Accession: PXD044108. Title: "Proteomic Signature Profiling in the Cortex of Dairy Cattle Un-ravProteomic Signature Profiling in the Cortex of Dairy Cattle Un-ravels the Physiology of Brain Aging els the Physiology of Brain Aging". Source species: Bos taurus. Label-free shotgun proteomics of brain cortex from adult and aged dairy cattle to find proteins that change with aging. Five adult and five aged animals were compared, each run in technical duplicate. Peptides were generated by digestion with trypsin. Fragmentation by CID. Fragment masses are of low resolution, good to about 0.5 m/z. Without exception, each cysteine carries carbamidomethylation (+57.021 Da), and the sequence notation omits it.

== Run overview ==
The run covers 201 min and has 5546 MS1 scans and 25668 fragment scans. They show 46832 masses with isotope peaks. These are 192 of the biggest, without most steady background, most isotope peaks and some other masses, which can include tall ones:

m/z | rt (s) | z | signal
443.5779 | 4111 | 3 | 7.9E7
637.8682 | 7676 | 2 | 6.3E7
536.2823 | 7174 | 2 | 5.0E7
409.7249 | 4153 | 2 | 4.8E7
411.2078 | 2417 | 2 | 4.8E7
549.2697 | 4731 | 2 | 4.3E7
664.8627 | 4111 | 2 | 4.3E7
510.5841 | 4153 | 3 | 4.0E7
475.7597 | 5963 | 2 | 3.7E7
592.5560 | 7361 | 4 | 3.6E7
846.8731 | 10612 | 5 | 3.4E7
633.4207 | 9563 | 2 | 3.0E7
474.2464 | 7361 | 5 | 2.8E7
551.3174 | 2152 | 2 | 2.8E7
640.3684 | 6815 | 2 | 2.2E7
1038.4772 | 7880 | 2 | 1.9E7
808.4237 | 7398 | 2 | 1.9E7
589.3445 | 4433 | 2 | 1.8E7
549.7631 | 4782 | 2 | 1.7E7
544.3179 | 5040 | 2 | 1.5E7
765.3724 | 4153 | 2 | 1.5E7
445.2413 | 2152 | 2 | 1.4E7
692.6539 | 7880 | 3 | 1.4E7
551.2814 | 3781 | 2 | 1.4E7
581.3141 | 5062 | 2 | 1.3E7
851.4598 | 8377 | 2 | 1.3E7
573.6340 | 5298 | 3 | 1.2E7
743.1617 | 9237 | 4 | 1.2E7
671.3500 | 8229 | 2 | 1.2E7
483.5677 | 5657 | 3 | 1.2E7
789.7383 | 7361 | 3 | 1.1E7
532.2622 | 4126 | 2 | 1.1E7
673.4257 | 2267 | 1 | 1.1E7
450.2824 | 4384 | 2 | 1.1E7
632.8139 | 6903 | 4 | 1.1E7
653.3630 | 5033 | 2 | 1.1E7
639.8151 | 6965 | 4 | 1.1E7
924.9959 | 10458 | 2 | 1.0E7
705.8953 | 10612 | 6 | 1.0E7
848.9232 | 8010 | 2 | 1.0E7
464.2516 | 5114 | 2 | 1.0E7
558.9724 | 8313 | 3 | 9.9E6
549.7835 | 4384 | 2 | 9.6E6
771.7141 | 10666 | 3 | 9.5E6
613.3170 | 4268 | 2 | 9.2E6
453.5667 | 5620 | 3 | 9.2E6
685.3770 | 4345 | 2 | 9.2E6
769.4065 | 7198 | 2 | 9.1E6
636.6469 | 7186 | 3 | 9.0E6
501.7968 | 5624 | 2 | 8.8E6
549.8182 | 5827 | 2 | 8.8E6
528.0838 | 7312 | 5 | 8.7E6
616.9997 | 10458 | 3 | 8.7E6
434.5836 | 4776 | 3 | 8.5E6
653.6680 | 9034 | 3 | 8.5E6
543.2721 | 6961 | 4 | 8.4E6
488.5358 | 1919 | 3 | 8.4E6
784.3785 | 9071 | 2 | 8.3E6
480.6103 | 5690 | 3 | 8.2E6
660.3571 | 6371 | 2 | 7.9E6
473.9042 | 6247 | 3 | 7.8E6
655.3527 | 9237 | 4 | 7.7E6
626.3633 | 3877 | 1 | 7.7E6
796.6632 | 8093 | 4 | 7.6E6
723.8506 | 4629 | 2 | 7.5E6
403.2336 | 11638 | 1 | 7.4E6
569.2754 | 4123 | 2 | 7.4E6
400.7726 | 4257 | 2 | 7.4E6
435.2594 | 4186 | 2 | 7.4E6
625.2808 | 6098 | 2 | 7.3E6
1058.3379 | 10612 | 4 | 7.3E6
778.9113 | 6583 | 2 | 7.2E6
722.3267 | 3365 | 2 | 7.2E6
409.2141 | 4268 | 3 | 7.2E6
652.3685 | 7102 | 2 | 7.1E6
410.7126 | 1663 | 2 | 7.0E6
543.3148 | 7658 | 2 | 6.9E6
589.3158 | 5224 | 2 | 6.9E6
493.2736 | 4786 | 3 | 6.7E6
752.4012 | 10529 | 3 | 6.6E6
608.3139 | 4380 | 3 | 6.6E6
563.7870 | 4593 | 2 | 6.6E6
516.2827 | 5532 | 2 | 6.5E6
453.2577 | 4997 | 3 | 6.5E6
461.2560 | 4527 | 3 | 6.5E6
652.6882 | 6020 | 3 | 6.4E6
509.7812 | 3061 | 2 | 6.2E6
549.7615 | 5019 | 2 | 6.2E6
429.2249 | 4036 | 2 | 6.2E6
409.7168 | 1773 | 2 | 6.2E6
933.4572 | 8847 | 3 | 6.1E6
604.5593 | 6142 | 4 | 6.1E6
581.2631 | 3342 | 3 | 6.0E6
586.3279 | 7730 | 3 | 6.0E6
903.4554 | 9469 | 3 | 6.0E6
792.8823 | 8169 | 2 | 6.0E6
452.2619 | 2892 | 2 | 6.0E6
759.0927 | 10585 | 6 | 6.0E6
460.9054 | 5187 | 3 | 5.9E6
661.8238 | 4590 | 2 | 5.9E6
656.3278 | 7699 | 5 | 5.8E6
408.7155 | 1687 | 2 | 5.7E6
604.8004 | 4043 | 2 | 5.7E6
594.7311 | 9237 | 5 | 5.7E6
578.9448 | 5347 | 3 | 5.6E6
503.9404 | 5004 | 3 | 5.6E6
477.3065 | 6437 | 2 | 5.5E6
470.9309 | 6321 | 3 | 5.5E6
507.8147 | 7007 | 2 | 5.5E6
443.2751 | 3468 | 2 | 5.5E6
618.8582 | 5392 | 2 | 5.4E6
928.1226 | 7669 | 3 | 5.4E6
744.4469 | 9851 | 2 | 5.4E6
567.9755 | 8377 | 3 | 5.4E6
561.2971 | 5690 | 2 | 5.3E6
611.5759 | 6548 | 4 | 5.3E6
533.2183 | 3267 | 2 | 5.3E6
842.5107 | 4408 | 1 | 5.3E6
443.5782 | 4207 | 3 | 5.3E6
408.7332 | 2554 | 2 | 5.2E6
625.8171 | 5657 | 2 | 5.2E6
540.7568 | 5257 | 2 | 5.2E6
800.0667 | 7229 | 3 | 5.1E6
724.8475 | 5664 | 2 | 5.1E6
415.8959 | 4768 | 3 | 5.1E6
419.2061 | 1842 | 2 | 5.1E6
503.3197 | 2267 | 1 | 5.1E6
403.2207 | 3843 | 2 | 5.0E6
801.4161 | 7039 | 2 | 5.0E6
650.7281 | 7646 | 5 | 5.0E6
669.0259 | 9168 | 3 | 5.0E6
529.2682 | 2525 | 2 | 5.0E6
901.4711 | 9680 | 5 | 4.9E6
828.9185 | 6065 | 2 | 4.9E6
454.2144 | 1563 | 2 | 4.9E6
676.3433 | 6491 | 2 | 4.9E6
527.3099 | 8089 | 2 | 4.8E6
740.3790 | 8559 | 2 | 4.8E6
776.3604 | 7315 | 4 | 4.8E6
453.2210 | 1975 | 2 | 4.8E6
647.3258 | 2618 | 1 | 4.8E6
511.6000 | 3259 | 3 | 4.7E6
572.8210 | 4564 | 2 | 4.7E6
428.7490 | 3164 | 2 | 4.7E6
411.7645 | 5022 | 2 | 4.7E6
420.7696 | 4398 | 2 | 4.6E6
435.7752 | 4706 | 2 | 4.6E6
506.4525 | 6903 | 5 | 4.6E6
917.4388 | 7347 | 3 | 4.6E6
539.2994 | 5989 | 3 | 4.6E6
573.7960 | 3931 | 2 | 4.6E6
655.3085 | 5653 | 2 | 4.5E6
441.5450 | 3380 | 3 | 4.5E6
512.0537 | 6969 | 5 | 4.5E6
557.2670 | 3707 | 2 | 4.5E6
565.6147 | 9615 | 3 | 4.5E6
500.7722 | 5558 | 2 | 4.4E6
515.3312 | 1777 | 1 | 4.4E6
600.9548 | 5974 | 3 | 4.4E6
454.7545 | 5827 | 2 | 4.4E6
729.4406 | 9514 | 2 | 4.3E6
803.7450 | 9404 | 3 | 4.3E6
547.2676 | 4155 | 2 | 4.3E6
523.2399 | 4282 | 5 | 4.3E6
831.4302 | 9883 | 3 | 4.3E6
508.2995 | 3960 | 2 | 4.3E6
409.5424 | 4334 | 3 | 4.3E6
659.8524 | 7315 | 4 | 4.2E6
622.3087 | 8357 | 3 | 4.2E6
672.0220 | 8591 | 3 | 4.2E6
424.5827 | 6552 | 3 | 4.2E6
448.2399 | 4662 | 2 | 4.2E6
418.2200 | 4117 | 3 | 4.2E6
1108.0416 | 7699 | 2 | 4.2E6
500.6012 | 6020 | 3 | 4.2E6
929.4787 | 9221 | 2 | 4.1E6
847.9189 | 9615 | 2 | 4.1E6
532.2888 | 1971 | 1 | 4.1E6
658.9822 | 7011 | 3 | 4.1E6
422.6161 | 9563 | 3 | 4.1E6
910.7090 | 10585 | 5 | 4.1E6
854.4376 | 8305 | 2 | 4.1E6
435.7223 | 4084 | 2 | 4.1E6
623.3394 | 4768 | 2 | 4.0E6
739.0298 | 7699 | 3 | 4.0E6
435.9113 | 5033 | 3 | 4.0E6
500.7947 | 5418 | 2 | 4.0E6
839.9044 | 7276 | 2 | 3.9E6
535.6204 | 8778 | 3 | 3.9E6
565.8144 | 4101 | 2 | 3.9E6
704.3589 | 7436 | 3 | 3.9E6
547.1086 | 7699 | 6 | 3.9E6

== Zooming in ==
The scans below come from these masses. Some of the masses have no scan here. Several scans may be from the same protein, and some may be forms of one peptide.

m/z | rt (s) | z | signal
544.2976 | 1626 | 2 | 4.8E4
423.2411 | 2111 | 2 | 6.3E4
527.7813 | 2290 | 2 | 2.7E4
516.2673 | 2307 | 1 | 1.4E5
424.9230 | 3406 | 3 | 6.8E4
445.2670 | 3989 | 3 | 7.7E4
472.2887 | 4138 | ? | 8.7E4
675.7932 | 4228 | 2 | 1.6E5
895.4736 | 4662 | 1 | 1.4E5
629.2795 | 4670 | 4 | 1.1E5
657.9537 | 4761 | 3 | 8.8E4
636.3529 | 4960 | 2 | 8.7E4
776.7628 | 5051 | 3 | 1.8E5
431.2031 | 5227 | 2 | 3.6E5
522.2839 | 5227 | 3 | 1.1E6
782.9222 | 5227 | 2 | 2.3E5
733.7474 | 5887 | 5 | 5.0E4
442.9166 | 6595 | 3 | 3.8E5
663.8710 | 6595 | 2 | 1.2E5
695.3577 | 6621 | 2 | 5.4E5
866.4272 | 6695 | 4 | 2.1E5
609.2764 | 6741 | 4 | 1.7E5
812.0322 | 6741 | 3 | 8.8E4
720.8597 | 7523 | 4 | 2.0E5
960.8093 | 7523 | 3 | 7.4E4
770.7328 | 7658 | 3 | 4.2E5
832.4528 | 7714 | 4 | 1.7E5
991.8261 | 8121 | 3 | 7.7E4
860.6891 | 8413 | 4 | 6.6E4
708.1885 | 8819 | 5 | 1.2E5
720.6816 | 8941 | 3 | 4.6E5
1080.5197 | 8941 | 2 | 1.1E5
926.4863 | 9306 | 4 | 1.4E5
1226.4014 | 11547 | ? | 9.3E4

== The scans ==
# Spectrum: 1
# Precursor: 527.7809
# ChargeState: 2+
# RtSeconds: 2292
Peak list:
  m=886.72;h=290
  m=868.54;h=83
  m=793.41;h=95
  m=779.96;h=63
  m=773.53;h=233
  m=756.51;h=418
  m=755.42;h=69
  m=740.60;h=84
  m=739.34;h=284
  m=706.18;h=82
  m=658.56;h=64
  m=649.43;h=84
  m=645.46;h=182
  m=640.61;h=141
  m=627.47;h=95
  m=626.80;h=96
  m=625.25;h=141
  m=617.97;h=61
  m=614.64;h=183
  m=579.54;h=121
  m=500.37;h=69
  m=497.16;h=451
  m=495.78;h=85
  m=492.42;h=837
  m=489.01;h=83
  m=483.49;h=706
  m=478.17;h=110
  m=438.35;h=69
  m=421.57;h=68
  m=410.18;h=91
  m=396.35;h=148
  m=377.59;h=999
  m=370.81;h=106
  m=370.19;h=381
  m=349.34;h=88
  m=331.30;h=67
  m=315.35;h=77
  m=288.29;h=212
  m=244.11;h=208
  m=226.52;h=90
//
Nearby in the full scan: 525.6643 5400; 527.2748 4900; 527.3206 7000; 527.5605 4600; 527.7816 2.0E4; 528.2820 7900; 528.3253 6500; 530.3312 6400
First choice: APLQQEGSPK [0.99]
From: Protein piccolo (PCLO, F1N415)
Explained peaks: 244.11 is y2; 331.30 is y3; 410.18 is b4; 483.49 is y9-H2O^2; 492.42 is y9^2; 500.37 is y5-NH3; 627.47 is y6-H2O; 645.46 is y6; 649.43 is b6-H2O; 755.42 is y7-H2O; 756.51 is y7-NH3; 773.53 is y7; 793.41 is b8-H2O; 868.54 is y8-H2O; 886.72 is y8

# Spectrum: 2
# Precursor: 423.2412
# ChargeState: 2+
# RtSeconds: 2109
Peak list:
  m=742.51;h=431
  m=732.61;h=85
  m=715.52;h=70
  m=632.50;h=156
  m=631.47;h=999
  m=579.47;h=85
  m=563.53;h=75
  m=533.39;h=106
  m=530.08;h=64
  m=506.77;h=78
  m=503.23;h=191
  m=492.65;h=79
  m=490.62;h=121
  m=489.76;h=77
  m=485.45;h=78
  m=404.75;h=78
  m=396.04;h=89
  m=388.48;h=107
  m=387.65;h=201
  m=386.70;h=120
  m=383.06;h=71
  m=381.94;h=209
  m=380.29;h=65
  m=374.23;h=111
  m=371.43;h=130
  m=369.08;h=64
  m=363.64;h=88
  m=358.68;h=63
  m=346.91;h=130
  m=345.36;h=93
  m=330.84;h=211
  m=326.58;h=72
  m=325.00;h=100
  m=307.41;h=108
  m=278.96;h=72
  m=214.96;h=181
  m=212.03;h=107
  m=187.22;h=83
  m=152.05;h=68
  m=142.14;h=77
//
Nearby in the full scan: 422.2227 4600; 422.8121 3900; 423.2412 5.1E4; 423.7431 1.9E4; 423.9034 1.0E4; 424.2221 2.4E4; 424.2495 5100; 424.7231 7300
First choice: LTQDAVAK [0.50]; alternatively LTQLNEK [0.20]
More than one sequence is compatible with the scan.
From: RNA transcription, translation and transport factor protein (RTRAF, A0AAA9SEF9), if the peptide is right
Explained peaks under the best match: 187.22 is a2; 485.45 is y5-H2O; 503.23 is y5; 631.47 is y6; 632.50 is y6 iso1; 715.52 is y7-NH3; 732.61 is y7

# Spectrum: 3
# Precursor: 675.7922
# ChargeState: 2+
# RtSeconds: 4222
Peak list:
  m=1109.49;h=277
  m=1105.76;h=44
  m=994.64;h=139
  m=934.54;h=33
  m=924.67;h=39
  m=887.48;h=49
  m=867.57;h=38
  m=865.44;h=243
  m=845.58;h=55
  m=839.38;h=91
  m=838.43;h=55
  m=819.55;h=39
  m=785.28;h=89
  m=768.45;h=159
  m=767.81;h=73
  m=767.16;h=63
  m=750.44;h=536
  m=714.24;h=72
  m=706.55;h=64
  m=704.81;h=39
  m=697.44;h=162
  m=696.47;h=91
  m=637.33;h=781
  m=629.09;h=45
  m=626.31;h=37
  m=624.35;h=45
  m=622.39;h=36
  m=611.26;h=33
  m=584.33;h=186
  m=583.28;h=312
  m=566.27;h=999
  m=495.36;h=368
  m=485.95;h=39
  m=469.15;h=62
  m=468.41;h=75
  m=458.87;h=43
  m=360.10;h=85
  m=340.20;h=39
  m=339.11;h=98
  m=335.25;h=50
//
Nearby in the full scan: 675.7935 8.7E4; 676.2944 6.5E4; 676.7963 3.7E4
First choice: QLDEDLAACCR [0.99]
From: 2',3'-cyclic-nucleotide 3'-phosphodiesterase (CNP, P06623)
Explained peaks: 335.25 is y2; 339.11 is b3-H2O; 468.41 is b4-H2O; 469.15 is b4-NH3; 495.36 is y3; 566.27 is y4; 583.28 is b5-H2O; 637.33 is y5; 696.47 is b6-H2O; 697.44 is b6-NH3; 750.44 is y6; 768.45 is b7-NH3; 838.43 is b8-H2O; 839.38 is b8-NH3; 865.44 is y7; 994.64 is y8; 1109.49 is y9

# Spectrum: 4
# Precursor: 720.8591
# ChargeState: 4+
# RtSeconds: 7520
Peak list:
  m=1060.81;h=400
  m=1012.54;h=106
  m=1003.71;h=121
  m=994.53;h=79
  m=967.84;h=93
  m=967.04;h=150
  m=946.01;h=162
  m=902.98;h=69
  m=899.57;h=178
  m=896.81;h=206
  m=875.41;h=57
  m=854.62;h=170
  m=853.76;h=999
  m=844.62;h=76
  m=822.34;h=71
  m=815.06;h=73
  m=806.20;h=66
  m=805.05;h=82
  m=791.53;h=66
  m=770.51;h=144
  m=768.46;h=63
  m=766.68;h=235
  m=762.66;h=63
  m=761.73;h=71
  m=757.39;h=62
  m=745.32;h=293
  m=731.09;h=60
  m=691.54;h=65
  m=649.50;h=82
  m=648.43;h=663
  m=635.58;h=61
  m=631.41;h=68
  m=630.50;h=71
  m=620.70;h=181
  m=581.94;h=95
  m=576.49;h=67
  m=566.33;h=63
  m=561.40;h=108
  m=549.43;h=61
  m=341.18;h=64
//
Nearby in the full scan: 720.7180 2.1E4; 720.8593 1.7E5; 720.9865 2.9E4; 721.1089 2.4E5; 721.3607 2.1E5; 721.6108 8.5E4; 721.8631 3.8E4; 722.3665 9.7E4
First choice: ILKDHLFEESTFAPYVDNISEEQR [0.90]
From: Reticulon (RTN1, E1BP30)
Explained peaks: 561.40 is y4; 630.50 is y5-H2O; 648.43 is y5; 649.50 is y5 iso1; 731.09 is b12^2; 745.32 is b19^3; 766.68 is b13^2; 815.06 is b14^2; 875.41 is y7; 896.81 is b15^2; 946.01 is b16^2; 1003.71 is b17^2; 1060.81 is b18^2

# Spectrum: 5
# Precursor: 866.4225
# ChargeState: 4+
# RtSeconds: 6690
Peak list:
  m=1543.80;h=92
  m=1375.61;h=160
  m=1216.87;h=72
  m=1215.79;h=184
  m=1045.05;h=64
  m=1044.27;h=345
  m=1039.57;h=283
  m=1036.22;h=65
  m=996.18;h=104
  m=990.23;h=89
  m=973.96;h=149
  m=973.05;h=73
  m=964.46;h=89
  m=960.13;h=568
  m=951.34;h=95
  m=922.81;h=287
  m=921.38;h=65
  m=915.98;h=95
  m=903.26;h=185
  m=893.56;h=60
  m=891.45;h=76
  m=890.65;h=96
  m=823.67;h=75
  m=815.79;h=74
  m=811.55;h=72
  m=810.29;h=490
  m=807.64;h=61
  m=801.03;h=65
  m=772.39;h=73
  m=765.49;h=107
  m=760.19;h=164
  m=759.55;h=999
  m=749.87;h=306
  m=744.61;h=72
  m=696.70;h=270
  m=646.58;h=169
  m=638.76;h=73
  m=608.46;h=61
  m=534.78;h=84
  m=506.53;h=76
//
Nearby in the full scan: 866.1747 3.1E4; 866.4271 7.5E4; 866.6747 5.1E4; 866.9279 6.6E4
First choice: AFQFVEAHGEVCPAN[+0.9840]WTPESPTIKPHPTASR [0.40]; alternatively AFQFVEAHGEVCPANWTPESPTIKPHPTASR isolated at M+1 [0.40]
Deamidation and a 13C precursor both add about 1 Da.
From: Thioredoxin-dependent peroxide reductase, mitochondrial (PRDX3, P35705), if the peptide is right
Explained peaks under the best match: 608.46 is b11^2; 646.58 is y12^2; 759.55 is y14^2; 765.49 is y7; 772.39 is b14^2; 801.03 is y15-H2O^2; 810.29 is y15^2; 893.56 is y8; 903.26 is y16^2; 922.81 is b16^2; 960.13 is y17^2; 964.46 is b17-H2O^2; 996.18 is y18^2; 1039.57 is y28^3; 1044.27 is b28^3 or y19^2; 1215.79 is b11; 1216.87 is b11 iso1; 1375.61 is b12; 1543.80 is b14

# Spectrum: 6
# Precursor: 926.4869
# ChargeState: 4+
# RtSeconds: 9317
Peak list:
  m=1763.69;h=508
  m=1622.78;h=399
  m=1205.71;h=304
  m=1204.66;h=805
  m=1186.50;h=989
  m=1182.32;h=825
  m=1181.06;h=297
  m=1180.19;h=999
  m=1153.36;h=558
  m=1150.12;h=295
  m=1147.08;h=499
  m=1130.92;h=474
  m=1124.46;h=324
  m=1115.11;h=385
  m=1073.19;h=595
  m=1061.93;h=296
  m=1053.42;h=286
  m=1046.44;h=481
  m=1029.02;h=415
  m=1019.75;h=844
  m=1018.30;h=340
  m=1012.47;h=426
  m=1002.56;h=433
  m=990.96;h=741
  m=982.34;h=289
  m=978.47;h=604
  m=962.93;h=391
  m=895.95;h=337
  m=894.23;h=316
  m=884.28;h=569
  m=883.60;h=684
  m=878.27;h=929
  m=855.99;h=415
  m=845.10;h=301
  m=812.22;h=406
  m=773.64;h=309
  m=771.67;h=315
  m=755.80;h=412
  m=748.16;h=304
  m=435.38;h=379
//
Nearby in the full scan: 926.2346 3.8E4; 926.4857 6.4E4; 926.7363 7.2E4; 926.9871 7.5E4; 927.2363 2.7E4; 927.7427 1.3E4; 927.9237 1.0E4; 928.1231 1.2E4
First choice: LNKPFIFDTKPLIVQYEVNFQNGIECGGAYVK isolated at M+1 [0.45]; alternatively LN[+0.9840]KPFIFDTKPLIVQYEVNFQNGIECGGAYVK [0.05]; alternatively LNKPFIFDTKPLIVQYEVNFQN[+0.9840]GIECGGAYVK [0.05]
From: Calnexin (CANX, A7Z066), if the peptide is right
Explained peaks under the best match: 878.27 is b15^2; 883.60 is y8; 1053.42 is y10; 1130.92 is b19^2; 1204.66 is b10; 1205.71 is b10 iso1

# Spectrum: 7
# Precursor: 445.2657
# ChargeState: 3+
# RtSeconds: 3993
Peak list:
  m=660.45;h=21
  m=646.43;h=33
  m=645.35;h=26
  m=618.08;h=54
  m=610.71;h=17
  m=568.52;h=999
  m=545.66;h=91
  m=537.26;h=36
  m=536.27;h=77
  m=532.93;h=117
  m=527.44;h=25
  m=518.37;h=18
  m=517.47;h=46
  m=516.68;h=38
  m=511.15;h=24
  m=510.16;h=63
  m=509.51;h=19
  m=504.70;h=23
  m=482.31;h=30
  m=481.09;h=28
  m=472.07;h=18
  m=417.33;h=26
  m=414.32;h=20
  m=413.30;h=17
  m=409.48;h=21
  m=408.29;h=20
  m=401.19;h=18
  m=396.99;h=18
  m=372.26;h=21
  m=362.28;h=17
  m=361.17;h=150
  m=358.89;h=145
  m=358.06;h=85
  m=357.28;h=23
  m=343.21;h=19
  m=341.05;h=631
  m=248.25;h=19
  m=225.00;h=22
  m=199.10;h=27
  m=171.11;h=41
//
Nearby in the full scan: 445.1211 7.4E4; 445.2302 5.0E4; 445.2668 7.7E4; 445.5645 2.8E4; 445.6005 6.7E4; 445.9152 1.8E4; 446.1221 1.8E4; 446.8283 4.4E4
First choice: unidentified

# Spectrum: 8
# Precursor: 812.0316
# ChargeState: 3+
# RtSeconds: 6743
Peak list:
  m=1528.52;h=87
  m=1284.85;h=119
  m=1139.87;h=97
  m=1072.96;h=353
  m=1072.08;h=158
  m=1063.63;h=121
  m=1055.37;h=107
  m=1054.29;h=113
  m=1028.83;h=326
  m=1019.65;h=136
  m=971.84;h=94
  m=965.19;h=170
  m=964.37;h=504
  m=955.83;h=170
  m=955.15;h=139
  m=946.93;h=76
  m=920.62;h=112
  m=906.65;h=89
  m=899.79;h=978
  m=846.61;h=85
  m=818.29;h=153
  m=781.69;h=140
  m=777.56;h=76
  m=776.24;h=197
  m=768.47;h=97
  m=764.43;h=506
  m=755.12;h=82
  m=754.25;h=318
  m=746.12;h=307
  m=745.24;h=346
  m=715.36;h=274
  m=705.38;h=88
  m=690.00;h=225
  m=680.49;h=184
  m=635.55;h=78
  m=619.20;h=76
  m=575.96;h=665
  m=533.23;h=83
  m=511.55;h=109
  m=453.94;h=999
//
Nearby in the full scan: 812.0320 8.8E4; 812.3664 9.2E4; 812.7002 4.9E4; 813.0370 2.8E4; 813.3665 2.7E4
First choice: GSFSEEYKQLDEDLAACCRR [0.99]
From: 2',3'-cyclic-nucleotide 3'-phosphodiesterase (CNP, P06623)
Explained peaks: 453.94 is y7^2; 511.55 is y8^2; 575.96 is y9^2; 619.20 is b6-H2O; 690.00 is y11^2; 705.38 is y5-NH3; 715.36 is y17^3; 754.25 is y12^2 or b19^3; 764.43 is y18^3 or b13^2; 776.24 is y6-NH3; 818.29 is y13^2; 899.79 is y14^2; 906.65 is y7; 955.15 is y15-H2O^2; 964.37 is y15^2; 1019.65 is y16-H2O^2; 1028.83 is y16^2; 1072.08 is y17^2; 1528.52 is b13

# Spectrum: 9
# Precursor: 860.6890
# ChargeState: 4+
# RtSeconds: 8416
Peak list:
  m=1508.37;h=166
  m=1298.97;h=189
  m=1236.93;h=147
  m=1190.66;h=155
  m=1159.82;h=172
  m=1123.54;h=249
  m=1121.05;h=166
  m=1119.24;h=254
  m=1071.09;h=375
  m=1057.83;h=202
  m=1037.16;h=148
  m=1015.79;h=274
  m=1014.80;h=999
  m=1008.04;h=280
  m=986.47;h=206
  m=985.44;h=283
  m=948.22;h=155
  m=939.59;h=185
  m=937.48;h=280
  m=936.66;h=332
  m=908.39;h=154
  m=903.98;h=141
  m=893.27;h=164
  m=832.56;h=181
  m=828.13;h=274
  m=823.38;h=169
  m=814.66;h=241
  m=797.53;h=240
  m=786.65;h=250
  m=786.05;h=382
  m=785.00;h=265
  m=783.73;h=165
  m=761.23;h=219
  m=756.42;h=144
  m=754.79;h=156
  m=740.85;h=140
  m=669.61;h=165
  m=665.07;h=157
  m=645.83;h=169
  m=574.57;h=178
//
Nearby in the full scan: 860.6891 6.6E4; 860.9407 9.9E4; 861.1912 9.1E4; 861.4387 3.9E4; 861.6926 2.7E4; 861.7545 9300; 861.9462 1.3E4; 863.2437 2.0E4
First choice: AAEFHKLNCEVLGVSVDSQFTHLAWINTPR [0.90]
From: Peroxiredoxin-2 (PRDX2, Q9BGI3)
Explained peaks: 785.00 is b14^2; 786.05 is y13^2 or y6; 828.13 is b15^2; 893.27 is b8-H2O or y15^2; 936.66 is y16^2; 1008.04 is y26^3; 1014.80 is y18^2; 1071.09 is y19^2; 1121.05 is y20^2; 1123.54 is y29^3

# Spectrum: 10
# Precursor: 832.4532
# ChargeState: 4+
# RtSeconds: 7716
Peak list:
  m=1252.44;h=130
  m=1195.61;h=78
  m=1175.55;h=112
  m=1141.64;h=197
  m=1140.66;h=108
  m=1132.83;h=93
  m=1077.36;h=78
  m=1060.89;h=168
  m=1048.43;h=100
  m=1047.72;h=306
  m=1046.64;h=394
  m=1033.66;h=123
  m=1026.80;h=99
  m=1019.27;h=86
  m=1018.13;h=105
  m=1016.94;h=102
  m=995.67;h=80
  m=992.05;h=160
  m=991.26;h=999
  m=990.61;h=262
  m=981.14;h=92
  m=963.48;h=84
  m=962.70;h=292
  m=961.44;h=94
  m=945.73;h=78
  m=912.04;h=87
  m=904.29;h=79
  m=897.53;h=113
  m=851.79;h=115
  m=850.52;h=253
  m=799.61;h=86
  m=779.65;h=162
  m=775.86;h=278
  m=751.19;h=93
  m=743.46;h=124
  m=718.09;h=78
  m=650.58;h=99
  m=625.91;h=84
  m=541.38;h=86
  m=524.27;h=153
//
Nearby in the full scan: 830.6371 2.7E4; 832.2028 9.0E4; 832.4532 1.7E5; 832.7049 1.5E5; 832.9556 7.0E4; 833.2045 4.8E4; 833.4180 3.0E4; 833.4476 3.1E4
First choice: DIKPQLELIEDEEKLKQTEPVEAYVIQK isolated at M+1 [0.80]; alternatively DIKPQLELIEDEEKLKQ[+0.9840]TEPVEAYVIQK [0.05]
Deamidation and a 13C precursor both add about 1 Da.
From: Microtubule associated protein 1B (MAP1B, A0A3Q1MTY6)
Explained peaks under the best match: 650.58 is y5; 718.09 is b18^3; 850.52 is y7; 897.53 is b15^2; 961.44 is b16^2; 1018.13 is b26^3; 1033.66 is b9-NH3 or y26^3; 1046.64 is y9; 1047.72 is y9 iso1; 1060.89 is b27^3; 1140.66 is b19^2; 1175.55 is y10; 1195.61 is y20^2

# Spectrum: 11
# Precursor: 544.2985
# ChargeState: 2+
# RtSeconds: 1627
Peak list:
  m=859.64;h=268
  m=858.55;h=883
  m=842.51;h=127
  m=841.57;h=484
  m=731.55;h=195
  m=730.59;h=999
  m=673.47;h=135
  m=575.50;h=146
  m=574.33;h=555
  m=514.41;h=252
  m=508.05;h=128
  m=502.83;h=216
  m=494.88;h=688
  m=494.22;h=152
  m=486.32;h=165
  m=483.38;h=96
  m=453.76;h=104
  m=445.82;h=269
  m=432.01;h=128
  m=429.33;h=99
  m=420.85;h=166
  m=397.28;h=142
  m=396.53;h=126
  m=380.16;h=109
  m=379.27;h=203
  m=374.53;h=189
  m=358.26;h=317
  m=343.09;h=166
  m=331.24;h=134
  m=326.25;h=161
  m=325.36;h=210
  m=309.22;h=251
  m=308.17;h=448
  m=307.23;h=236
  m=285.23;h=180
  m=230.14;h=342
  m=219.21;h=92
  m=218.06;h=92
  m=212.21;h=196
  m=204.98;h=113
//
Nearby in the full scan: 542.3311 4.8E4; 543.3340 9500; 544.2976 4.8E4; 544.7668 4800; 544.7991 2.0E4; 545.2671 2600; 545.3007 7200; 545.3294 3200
First choice: TKQGVAEAAGR [0.99]
From: Alpha-synuclein (SNCA, Q3T0G8)
Explained peaks: 212.21 is b2-H2O; 230.14 is b2; 285.23 is y3-H2O; 358.26 is b3; 374.53 is y4; 397.28 is b4-H2O; 486.32 is y5-NH3 or a5; 514.41 is b5; 574.33 is y6; 575.50 is y6 iso1; 673.47 is y7; 730.59 is y8; 731.55 is y8 iso1; 858.55 is y9; 859.64 is y9 iso1

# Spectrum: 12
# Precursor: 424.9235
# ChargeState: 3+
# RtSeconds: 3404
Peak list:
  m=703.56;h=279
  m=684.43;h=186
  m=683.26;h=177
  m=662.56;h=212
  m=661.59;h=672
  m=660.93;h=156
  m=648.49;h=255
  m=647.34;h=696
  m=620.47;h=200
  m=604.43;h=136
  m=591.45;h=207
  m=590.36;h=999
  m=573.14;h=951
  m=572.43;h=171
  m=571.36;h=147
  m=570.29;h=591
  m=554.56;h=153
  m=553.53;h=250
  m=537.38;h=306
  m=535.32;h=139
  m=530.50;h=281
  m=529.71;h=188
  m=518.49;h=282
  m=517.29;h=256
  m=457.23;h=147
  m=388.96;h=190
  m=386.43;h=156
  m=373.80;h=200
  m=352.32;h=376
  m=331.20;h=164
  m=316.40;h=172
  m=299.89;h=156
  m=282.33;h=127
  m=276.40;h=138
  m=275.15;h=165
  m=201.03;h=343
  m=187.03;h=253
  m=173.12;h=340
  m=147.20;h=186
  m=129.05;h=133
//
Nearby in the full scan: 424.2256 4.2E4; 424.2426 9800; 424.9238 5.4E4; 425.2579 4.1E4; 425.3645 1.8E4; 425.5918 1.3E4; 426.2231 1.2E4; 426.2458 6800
First choice: KAAVSLLGEEKK [0.99]
From: Receptor expression-enhancing protein 5 (REEP5, Q29RM3)
Explained peaks: 147.20 is y1; 275.15 is y2; 352.32 is y6^2; 457.23 is b5; 537.38 is y10^2; 570.29 is b6; 571.36 is b6 iso1; 573.14 is y11^2; 590.36 is y5; 591.45 is y5 iso1; 703.56 is y6

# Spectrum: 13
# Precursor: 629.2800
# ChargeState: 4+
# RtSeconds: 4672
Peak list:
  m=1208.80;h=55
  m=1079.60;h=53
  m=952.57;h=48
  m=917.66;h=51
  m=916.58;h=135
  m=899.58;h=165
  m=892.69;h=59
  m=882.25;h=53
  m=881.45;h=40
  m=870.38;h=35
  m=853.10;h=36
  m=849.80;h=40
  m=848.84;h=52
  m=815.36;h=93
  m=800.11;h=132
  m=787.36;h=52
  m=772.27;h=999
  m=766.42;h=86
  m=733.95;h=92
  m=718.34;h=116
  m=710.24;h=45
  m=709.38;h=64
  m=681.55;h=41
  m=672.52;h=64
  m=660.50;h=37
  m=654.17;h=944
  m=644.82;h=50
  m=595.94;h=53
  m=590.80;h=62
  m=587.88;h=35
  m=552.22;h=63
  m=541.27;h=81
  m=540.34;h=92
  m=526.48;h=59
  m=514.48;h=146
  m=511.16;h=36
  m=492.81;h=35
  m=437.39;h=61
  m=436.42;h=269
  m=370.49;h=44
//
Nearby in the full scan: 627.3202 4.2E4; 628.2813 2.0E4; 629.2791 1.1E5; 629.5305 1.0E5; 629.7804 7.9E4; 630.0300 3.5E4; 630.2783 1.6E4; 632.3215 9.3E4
First choice: AEDAREEDYEPEKAEAEDYVR [0.99]
From: Microtubule associated protein 1B (MAP1B, A0A3Q1MTY6)
Explained peaks: 436.42 is y11^3; 526.48 is b5-NH3; 540.34 is b9^2; 654.17 is y11^2; 672.52 is b6; 681.55 is y5; 733.95 is y18^3; 766.42 is y19-H2O^3; 772.27 is y19^3; 800.11 is y13^2; 815.36 is y20^3; 881.45 is y7; 882.25 is b15^2; 899.58 is b8-NH3; 916.58 is b8; 952.57 is y8; 1079.60 is b9; 1208.80 is b10

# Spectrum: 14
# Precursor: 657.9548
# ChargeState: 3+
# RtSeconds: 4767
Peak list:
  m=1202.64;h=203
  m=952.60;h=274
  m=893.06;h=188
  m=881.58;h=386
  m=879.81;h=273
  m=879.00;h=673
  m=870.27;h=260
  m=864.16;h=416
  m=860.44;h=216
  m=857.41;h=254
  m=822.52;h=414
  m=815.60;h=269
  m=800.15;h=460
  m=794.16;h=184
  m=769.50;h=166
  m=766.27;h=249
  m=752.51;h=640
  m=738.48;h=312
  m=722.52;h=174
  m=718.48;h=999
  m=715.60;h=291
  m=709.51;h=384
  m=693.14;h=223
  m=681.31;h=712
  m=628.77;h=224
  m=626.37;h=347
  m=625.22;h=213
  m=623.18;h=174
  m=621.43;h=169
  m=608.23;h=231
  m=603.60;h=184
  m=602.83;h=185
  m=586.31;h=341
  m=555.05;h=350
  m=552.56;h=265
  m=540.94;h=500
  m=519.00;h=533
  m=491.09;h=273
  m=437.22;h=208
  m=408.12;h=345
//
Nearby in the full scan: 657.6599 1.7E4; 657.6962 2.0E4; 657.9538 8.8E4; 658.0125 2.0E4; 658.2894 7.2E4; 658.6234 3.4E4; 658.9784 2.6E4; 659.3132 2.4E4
Compared with scan 13, the neutral mass is about 542.25 Da lighter. Shared peaks include that scan's y5, y7, y8 and y13^2.
First choice: EEDYEPEKAEAEDYVR [0.99]
From: Microtubule associated protein 1B (MAP1B, A0A3Q1MTY6)
Explained peaks: 540.94 is y9^2; 552.56 is y4; 681.31 is y5; 718.48 is y12^2; 752.51 is y6; 800.15 is y13^2; 857.41 is y14^2; 881.58 is y7; 952.60 is y8; 1202.64 is b10-H2O

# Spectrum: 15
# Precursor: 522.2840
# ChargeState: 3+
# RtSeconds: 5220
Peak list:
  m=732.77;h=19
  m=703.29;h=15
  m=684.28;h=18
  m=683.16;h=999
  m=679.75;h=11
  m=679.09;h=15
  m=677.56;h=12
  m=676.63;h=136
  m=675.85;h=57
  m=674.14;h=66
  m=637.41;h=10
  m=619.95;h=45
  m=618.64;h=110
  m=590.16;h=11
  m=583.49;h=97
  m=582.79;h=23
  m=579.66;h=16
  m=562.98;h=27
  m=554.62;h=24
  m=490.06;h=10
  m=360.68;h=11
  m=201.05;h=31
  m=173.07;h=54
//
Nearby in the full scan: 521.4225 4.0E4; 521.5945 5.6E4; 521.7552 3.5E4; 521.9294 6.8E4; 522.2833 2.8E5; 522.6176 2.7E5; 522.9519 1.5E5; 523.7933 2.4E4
First choice: TVEGAGSIAAATGFGKK [0.90]
From: Alpha-synuclein (SNCA, Q3T0G8)
Explained peaks: 173.07 is a2; 201.05 is b2; 554.62 is y12^2; 618.64 is y14^2; 683.16 is y15^2

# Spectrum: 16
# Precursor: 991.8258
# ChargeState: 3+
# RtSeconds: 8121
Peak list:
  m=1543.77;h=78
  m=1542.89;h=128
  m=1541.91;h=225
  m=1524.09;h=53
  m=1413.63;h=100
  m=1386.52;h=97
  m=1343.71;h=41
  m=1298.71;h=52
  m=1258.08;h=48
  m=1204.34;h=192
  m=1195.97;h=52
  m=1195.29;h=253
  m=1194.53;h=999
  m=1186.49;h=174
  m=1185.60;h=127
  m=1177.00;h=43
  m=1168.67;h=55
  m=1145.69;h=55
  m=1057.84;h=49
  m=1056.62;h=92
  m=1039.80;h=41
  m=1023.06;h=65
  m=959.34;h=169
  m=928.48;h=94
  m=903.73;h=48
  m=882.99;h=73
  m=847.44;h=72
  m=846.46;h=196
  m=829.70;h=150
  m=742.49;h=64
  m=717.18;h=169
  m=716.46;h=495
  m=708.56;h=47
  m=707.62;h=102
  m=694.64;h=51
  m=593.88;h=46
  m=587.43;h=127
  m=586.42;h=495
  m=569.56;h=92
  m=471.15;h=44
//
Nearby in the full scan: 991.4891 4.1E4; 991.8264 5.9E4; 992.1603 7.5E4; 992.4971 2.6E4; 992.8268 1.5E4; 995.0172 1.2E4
First choice: RVTNDARENEMDENLEQVSGIIGNLR isolated at M+1 [0.35]; alternatively RVTNDAREN[+0.9840]EMDENLEQVSGIIGNLR [0.20]; alternatively RVTNDARENEMDEN[+0.9840]LEQVSGIIGNLR [0.15]
From: Synaptosomal-associated protein 25 (SNAP25, Q17QQ3), if the peptide is right
Explained peaks under the best match: 471.15 is b4; 586.42 is b5; 587.43 is b5 iso1; 716.46 is b12^2; 742.49 is y7; 928.48 is y9; 959.34 is y17^2 or b16^2; 1023.06 is b17^2; 1056.62 is y10 or b9; 1185.60 is y11 or b10; 1194.53 is y21^2; 1258.08 is b22^2; 1413.63 is b12-H2O; 1541.91 is y14; 1542.89 is y14 iso1

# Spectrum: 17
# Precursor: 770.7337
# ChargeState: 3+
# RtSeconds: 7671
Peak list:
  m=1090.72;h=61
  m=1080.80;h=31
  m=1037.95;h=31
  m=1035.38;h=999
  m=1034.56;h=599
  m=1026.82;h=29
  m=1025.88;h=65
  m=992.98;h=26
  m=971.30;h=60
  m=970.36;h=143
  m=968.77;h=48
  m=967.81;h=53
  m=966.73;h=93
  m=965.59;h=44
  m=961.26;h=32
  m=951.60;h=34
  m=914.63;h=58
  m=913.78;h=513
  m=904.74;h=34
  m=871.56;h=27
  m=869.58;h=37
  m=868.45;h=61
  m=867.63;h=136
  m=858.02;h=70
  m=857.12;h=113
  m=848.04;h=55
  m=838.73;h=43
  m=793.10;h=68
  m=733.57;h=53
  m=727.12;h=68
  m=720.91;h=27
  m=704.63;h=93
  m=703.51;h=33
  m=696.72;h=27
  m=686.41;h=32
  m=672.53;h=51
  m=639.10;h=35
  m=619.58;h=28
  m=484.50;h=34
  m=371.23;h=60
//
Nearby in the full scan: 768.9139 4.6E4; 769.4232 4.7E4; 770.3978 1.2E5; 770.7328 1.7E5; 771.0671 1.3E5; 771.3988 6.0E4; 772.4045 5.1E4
First choice: IQEIIEQLDITTSEYEKEK isolated at M+1 [0.85]
From: 60 kDa heat shock protein, mitochondrial (HSPD1, P31081)
Explained peaks: 371.23 is b3; 857.12 is y14^2; 913.78 is y15^2; 970.36 is y16^2; 1034.56 is y17^2

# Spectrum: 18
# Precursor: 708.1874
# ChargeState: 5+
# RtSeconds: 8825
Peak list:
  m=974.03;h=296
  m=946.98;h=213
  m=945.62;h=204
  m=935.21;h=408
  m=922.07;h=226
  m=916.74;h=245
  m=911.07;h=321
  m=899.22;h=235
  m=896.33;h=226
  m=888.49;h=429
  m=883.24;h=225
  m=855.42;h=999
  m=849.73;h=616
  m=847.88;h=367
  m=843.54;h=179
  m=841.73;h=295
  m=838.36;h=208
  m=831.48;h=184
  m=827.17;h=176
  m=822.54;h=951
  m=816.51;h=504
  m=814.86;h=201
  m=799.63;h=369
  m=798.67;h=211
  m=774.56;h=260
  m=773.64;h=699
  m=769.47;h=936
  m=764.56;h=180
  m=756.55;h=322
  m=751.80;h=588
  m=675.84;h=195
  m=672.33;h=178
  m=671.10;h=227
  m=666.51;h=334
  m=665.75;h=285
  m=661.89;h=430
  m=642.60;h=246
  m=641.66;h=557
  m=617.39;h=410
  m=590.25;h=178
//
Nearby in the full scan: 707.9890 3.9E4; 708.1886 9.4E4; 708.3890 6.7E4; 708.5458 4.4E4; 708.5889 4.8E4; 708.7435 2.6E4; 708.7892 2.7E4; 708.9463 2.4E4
First choice: EGVVHGVTTVAEKTKEQVTNVGEAVVTGVTAVAQK isolated at M+1 [0.55]
From: Alpha-synuclein (SNCA, Q3T0G8), if the peptide is right
Explained peaks: 617.39 is y6; 665.75 is y14^2 or b19^3; 773.64 is y8; 774.56 is y8 iso1; 822.54 is y17^2 or b24^3; 855.42 is b25^3

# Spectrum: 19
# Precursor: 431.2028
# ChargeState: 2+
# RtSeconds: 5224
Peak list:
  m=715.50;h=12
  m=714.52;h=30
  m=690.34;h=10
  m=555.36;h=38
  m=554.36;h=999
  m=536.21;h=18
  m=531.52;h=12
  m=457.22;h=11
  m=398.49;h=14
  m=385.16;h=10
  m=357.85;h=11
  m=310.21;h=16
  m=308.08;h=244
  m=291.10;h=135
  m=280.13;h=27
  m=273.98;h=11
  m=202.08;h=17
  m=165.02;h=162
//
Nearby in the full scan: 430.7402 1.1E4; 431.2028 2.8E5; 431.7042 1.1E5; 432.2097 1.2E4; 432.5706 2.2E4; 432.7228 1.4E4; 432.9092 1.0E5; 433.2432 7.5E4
First choice: HVAMEM[+15.9949]K [0.35]; alternatively HVAM[+15.9949]EMK [0.25]
The doubt is over which residue is modified.
From: Adenylate cyclase type 5 (ADCY5, E1BHU9), if the peptide is right
Explained peaks under the best match: 280.13 is a3; 291.10 is b3-NH3; 308.08 is b3; 554.36 is y4; 555.36 is y4 iso1

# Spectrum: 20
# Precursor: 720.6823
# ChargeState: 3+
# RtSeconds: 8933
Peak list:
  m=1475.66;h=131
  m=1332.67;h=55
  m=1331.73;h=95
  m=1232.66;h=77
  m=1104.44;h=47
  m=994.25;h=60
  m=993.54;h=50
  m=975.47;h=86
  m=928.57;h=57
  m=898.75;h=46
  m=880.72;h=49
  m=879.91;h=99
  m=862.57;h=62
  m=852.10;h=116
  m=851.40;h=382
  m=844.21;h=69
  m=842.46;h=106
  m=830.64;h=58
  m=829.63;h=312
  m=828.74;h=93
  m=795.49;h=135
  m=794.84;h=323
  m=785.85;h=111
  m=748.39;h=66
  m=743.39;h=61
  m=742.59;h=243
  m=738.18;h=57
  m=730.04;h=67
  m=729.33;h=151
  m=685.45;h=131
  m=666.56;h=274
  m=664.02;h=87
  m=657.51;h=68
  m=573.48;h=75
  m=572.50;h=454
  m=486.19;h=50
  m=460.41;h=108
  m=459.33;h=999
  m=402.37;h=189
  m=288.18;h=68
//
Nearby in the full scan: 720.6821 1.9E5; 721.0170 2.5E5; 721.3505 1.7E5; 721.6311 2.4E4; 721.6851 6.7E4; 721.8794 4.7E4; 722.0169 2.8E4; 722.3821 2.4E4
First choice: ENEMDENLEQVSGIIGNLR [0.99]
From: Synaptosomal-associated protein 25 (SNAP25, Q17QQ3)
Explained peaks: 288.18 is y2; 402.37 is y3; 459.33 is y4; 460.41 is y4 iso1; 486.19 is b4-H2O; 572.50 is y5; 573.48 is y5 iso1; 657.51 is b11-H2O^2; 666.56 is b11^2; 685.45 is y6; 729.33 is b13-H2O^2; 742.59 is y7; 748.39 is b6; 785.85 is b14-H2O^2; 794.84 is b14^2; 829.63 is y8; 830.64 is y8 iso1; 842.46 is b15-H2O^2; 851.40 is b15^2; 862.57 is b7; 879.91 is b16^2; 975.47 is b8; 993.54 is b18^2; 1104.44 is b9; 1232.66 is b10; 1331.73 is b11; 1332.67 is b11 iso1; 1475.66 is b13

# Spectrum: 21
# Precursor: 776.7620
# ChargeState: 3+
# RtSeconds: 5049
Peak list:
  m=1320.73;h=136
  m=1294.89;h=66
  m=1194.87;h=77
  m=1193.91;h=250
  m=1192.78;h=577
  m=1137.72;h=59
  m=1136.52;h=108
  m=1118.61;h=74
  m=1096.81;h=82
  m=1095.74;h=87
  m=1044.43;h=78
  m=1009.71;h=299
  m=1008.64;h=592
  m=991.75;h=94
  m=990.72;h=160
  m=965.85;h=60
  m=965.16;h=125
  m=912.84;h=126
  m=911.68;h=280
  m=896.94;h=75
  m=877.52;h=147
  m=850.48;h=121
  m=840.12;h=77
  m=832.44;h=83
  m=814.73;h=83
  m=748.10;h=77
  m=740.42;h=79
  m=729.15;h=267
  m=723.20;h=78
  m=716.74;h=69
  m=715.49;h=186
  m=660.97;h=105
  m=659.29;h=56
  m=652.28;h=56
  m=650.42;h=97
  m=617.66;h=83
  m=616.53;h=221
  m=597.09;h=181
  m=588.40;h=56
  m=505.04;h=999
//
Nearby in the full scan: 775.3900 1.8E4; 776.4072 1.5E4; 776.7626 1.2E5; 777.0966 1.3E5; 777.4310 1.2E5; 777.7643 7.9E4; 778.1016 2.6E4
First choice: SGPGTHLTVSAKPSPPVVSGPTVR [0.99]
From: a variant or close relative of Tyrosine-protein phosphatase non-receptor type substrate 1 (SIRPA, O46631)
Explained peaks: 505.04 is b11^2 or y10^2; 597.09 is y12^2; 616.53 is y6; 650.42 is b7; 660.97 is b14^2 or y13^2; 715.49 is y7; 729.15 is y22^3; 748.10 is y23^3; 814.73 is y8; 832.44 is b9-H2O; 840.12 is y17^2; 850.48 is b9; 896.94 is y18^2; 911.68 is y9; 912.84 is y9 iso1; 965.16 is y19^2; 990.72 is y10-H2O or b11-H2O; 1008.64 is y10 or b11; 1044.43 is y21^2; 1095.74 is y11; 1118.61 is b12-H2O; 1192.78 is y12; 1193.91 is y12 iso1; 1320.73 is b14

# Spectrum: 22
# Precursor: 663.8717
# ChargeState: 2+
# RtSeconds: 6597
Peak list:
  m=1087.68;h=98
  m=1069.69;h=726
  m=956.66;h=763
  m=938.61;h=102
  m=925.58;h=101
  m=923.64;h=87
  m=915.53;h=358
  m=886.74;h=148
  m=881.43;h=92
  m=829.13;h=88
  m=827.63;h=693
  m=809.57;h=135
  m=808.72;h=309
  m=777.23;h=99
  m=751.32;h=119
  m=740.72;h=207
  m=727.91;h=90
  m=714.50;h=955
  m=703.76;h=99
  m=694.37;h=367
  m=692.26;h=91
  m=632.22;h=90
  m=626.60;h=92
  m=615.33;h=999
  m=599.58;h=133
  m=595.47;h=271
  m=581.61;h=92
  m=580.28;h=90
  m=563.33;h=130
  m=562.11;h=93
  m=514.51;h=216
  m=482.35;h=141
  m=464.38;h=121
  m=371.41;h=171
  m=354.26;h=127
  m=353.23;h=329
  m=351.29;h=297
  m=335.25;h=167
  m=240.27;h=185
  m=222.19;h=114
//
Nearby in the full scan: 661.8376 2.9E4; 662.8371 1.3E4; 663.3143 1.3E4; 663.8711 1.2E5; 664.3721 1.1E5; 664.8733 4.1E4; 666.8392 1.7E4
First choice: EKIELVTYFGK [0.99]
From: 2',3'-cyclic-nucleotide 3'-phosphodiesterase (CNP, P06623)
Explained peaks: 240.27 is b2-H2O; 351.29 is y3; 371.41 is b3; 482.35 is b4-H2O; 514.51 is y4; 595.47 is b5-H2O; 599.58 is y10^2; 615.33 is y5; 714.50 is y6; 827.63 is y7; 938.61 is y8-H2O; 956.66 is y8; 1069.69 is y9

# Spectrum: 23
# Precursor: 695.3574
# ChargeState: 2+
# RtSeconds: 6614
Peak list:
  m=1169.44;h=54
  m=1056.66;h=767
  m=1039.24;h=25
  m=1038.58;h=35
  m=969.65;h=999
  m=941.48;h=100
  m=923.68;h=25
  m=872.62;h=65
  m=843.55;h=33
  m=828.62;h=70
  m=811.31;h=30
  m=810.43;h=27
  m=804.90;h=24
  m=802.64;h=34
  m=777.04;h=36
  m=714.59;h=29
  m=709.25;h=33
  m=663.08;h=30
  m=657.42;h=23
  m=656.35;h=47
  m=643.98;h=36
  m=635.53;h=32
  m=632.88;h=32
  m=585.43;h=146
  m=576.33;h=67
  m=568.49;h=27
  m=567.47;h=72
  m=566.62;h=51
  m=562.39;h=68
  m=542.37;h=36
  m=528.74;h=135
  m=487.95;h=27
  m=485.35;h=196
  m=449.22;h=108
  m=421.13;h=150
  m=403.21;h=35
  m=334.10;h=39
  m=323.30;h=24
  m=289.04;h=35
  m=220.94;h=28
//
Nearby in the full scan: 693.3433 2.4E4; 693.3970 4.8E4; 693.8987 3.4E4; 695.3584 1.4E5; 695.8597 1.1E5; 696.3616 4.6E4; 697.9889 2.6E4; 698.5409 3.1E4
First choice: GYISPYFINTSK [0.99]
From: 60 kDa heat shock protein, mitochondrial (HSPD1, P31081)
Explained peaks: 220.94 is b2; 334.10 is b3; 403.21 is b4-H2O; 421.13 is b4; 449.22 is y4; 485.35 is y8^2; 528.74 is y9^2; 562.39 is y5; 585.43 is y10^2; 709.25 is y6; 810.43 is b7-H2O; 872.62 is y7; 941.48 is b8; 969.65 is y8; 1056.66 is y9

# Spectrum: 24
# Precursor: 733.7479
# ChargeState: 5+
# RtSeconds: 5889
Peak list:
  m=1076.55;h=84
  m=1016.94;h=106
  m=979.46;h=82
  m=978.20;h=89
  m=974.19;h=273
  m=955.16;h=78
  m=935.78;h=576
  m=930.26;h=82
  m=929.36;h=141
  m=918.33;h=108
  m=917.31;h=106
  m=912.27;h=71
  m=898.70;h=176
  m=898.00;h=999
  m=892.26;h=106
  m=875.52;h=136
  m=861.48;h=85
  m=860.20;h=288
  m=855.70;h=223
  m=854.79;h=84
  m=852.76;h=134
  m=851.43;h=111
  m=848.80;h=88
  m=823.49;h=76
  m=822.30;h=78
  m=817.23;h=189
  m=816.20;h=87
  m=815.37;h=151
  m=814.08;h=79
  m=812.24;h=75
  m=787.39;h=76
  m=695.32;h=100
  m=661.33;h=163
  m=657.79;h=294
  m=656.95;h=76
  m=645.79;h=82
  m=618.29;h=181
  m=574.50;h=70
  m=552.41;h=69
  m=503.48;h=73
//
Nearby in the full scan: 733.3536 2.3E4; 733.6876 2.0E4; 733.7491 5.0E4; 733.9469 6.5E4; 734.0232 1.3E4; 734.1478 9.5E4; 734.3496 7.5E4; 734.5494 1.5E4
First choice: DIANTPHELYRNNYATMRPDSTEIDQDTINR isolated at M+1 [0.20]; alternatively DIANTPHELYRN[+0.9840]NYATMRPDSTEIDQDTINR [0.10]; alternatively DIAN[+0.9840]TPHELYRNNYATMRPDSTEIDQDTINR [0.05]; alternatively DIANTPHELYRNNYATMR[+0.9840]PDSTEIDQDTINR [0.05]
From: Collagen alpha-2(VI) chain (COL6A2, A0AAA9TXG2), if the peptide is right
Explained peaks under the best match: 503.48 is y4; 552.41 is y9^2; 618.29 is y5; 851.43 is b14^2; 861.48 is y7

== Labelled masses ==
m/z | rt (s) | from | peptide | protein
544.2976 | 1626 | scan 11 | TKQGVAEAAGR | SNCA
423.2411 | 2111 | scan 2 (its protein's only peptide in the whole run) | LTQDAVAK (uncertain) | RTRAF, if the peptide is right (rests on one peptide)
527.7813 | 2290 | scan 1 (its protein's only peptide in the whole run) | APLQQEGSPK | PCLO (rests on one peptide)
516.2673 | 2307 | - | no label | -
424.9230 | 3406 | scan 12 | KAAVSLLGEEKK | REEP5
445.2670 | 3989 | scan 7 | no label | -
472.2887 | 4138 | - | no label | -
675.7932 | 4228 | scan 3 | QLDEDLAACCR | CNP
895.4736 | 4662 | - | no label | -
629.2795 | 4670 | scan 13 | AEDAREEDYEPEKAEAEDYVR | MAP1B
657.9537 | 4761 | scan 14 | EEDYEPEKAEAEDYVR | MAP1B
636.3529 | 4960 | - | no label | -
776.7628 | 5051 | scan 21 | SGPGTHLTVSAKPSPPVVSGPTVR | a variant or close relative of SIRPA
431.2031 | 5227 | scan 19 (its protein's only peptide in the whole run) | HVAMEM[+15.9949]K (only a guess) | ADCY5, if the peptide is right (rests on one peptide)
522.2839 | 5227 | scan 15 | TVEGAGSIAAATGFGKK | SNCA
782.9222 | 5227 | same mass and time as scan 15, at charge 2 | TVEGAGSIAAATGFGKK | SNCA
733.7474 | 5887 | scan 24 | DIANTPHELYRNNYATMRPDSTEIDQDTINR isolated at M+1 (only a guess) | COL6A2, if the peptide is right
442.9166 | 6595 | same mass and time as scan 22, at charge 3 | EKIELVTYFGK | CNP
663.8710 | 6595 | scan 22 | EKIELVTYFGK | CNP
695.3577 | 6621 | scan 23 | GYISPYFINTSK | HSPD1
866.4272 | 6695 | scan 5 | AFQFVEAHGEVCPAN[+0.9840]WTPESPTIKPHPTASR (only a guess) | PRDX3, if the peptide is right
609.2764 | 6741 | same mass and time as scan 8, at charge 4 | GSFSEEYKQLDEDLAACCRR | CNP
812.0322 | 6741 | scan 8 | GSFSEEYKQLDEDLAACCRR | CNP
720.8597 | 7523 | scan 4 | ILKDHLFEESTFAPYVDNISEEQR | RTN1
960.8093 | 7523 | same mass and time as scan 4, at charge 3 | ILKDHLFEESTFAPYVDNISEEQR | RTN1
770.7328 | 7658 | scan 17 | IQEIIEQLDITTSEYEKEK isolated at M+1 | HSPD1
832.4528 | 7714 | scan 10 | DIKPQLELIEDEEKLKQTEPVEAYVIQK isolated at M+1 (uncertain) | MAP1B
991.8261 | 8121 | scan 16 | RVTNDARENEMDENLEQVSGIIGNLR isolated at M+1 (only a guess) | SNAP25, if the peptide is right
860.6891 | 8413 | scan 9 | AAEFHKLNCEVLGVSVDSQFTHLAWINTPR | PRDX2
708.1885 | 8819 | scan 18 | EGVVHGVTTVAEKTKEQVTNVGEAVVTGVTAVAQK isolated at M+1 (uncertain) | SNCA, if the peptide is right
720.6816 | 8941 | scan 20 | ENEMDENLEQVSGIIGNLR | SNAP25
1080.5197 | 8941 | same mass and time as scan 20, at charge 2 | ENEMDENLEQVSGIIGNLR | SNAP25
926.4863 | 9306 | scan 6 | LNKPFIFDTKPLIVQYEVNFQNGIECGGAYVK isolated at M+1 (only a guess) | CANX, if the peptide is right
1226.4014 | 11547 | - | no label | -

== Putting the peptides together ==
- Scans 3, 8 and 22: 3 peptides of 2',3'-cyclic-nucleotide 3'-phosphodiesterase (CNP, P06623). These scans cover residues 74-93 and 213-223 of its 400 residues.
- Scans 10, 13 and 14: 3 peptides of Microtubule associated protein 1B (MAP1B, A0A3Q1MTY6). These scans cover residues 850-877 and 1023-1043 of its 2463 residues.
- Scans 11 and 15: 2 peptides of Alpha-synuclein (SNCA, Q3T0G8). These scans cover residues 22-32 and 81-97 of its 140 residues. Scan 18 may belong here too.
- Scans 17 and 23: 2 peptides of 60 kDa heat shock protein, mitochondrial (HSPD1, P31081). These scans cover residues 222-233 and 371-389 of its 573 residues.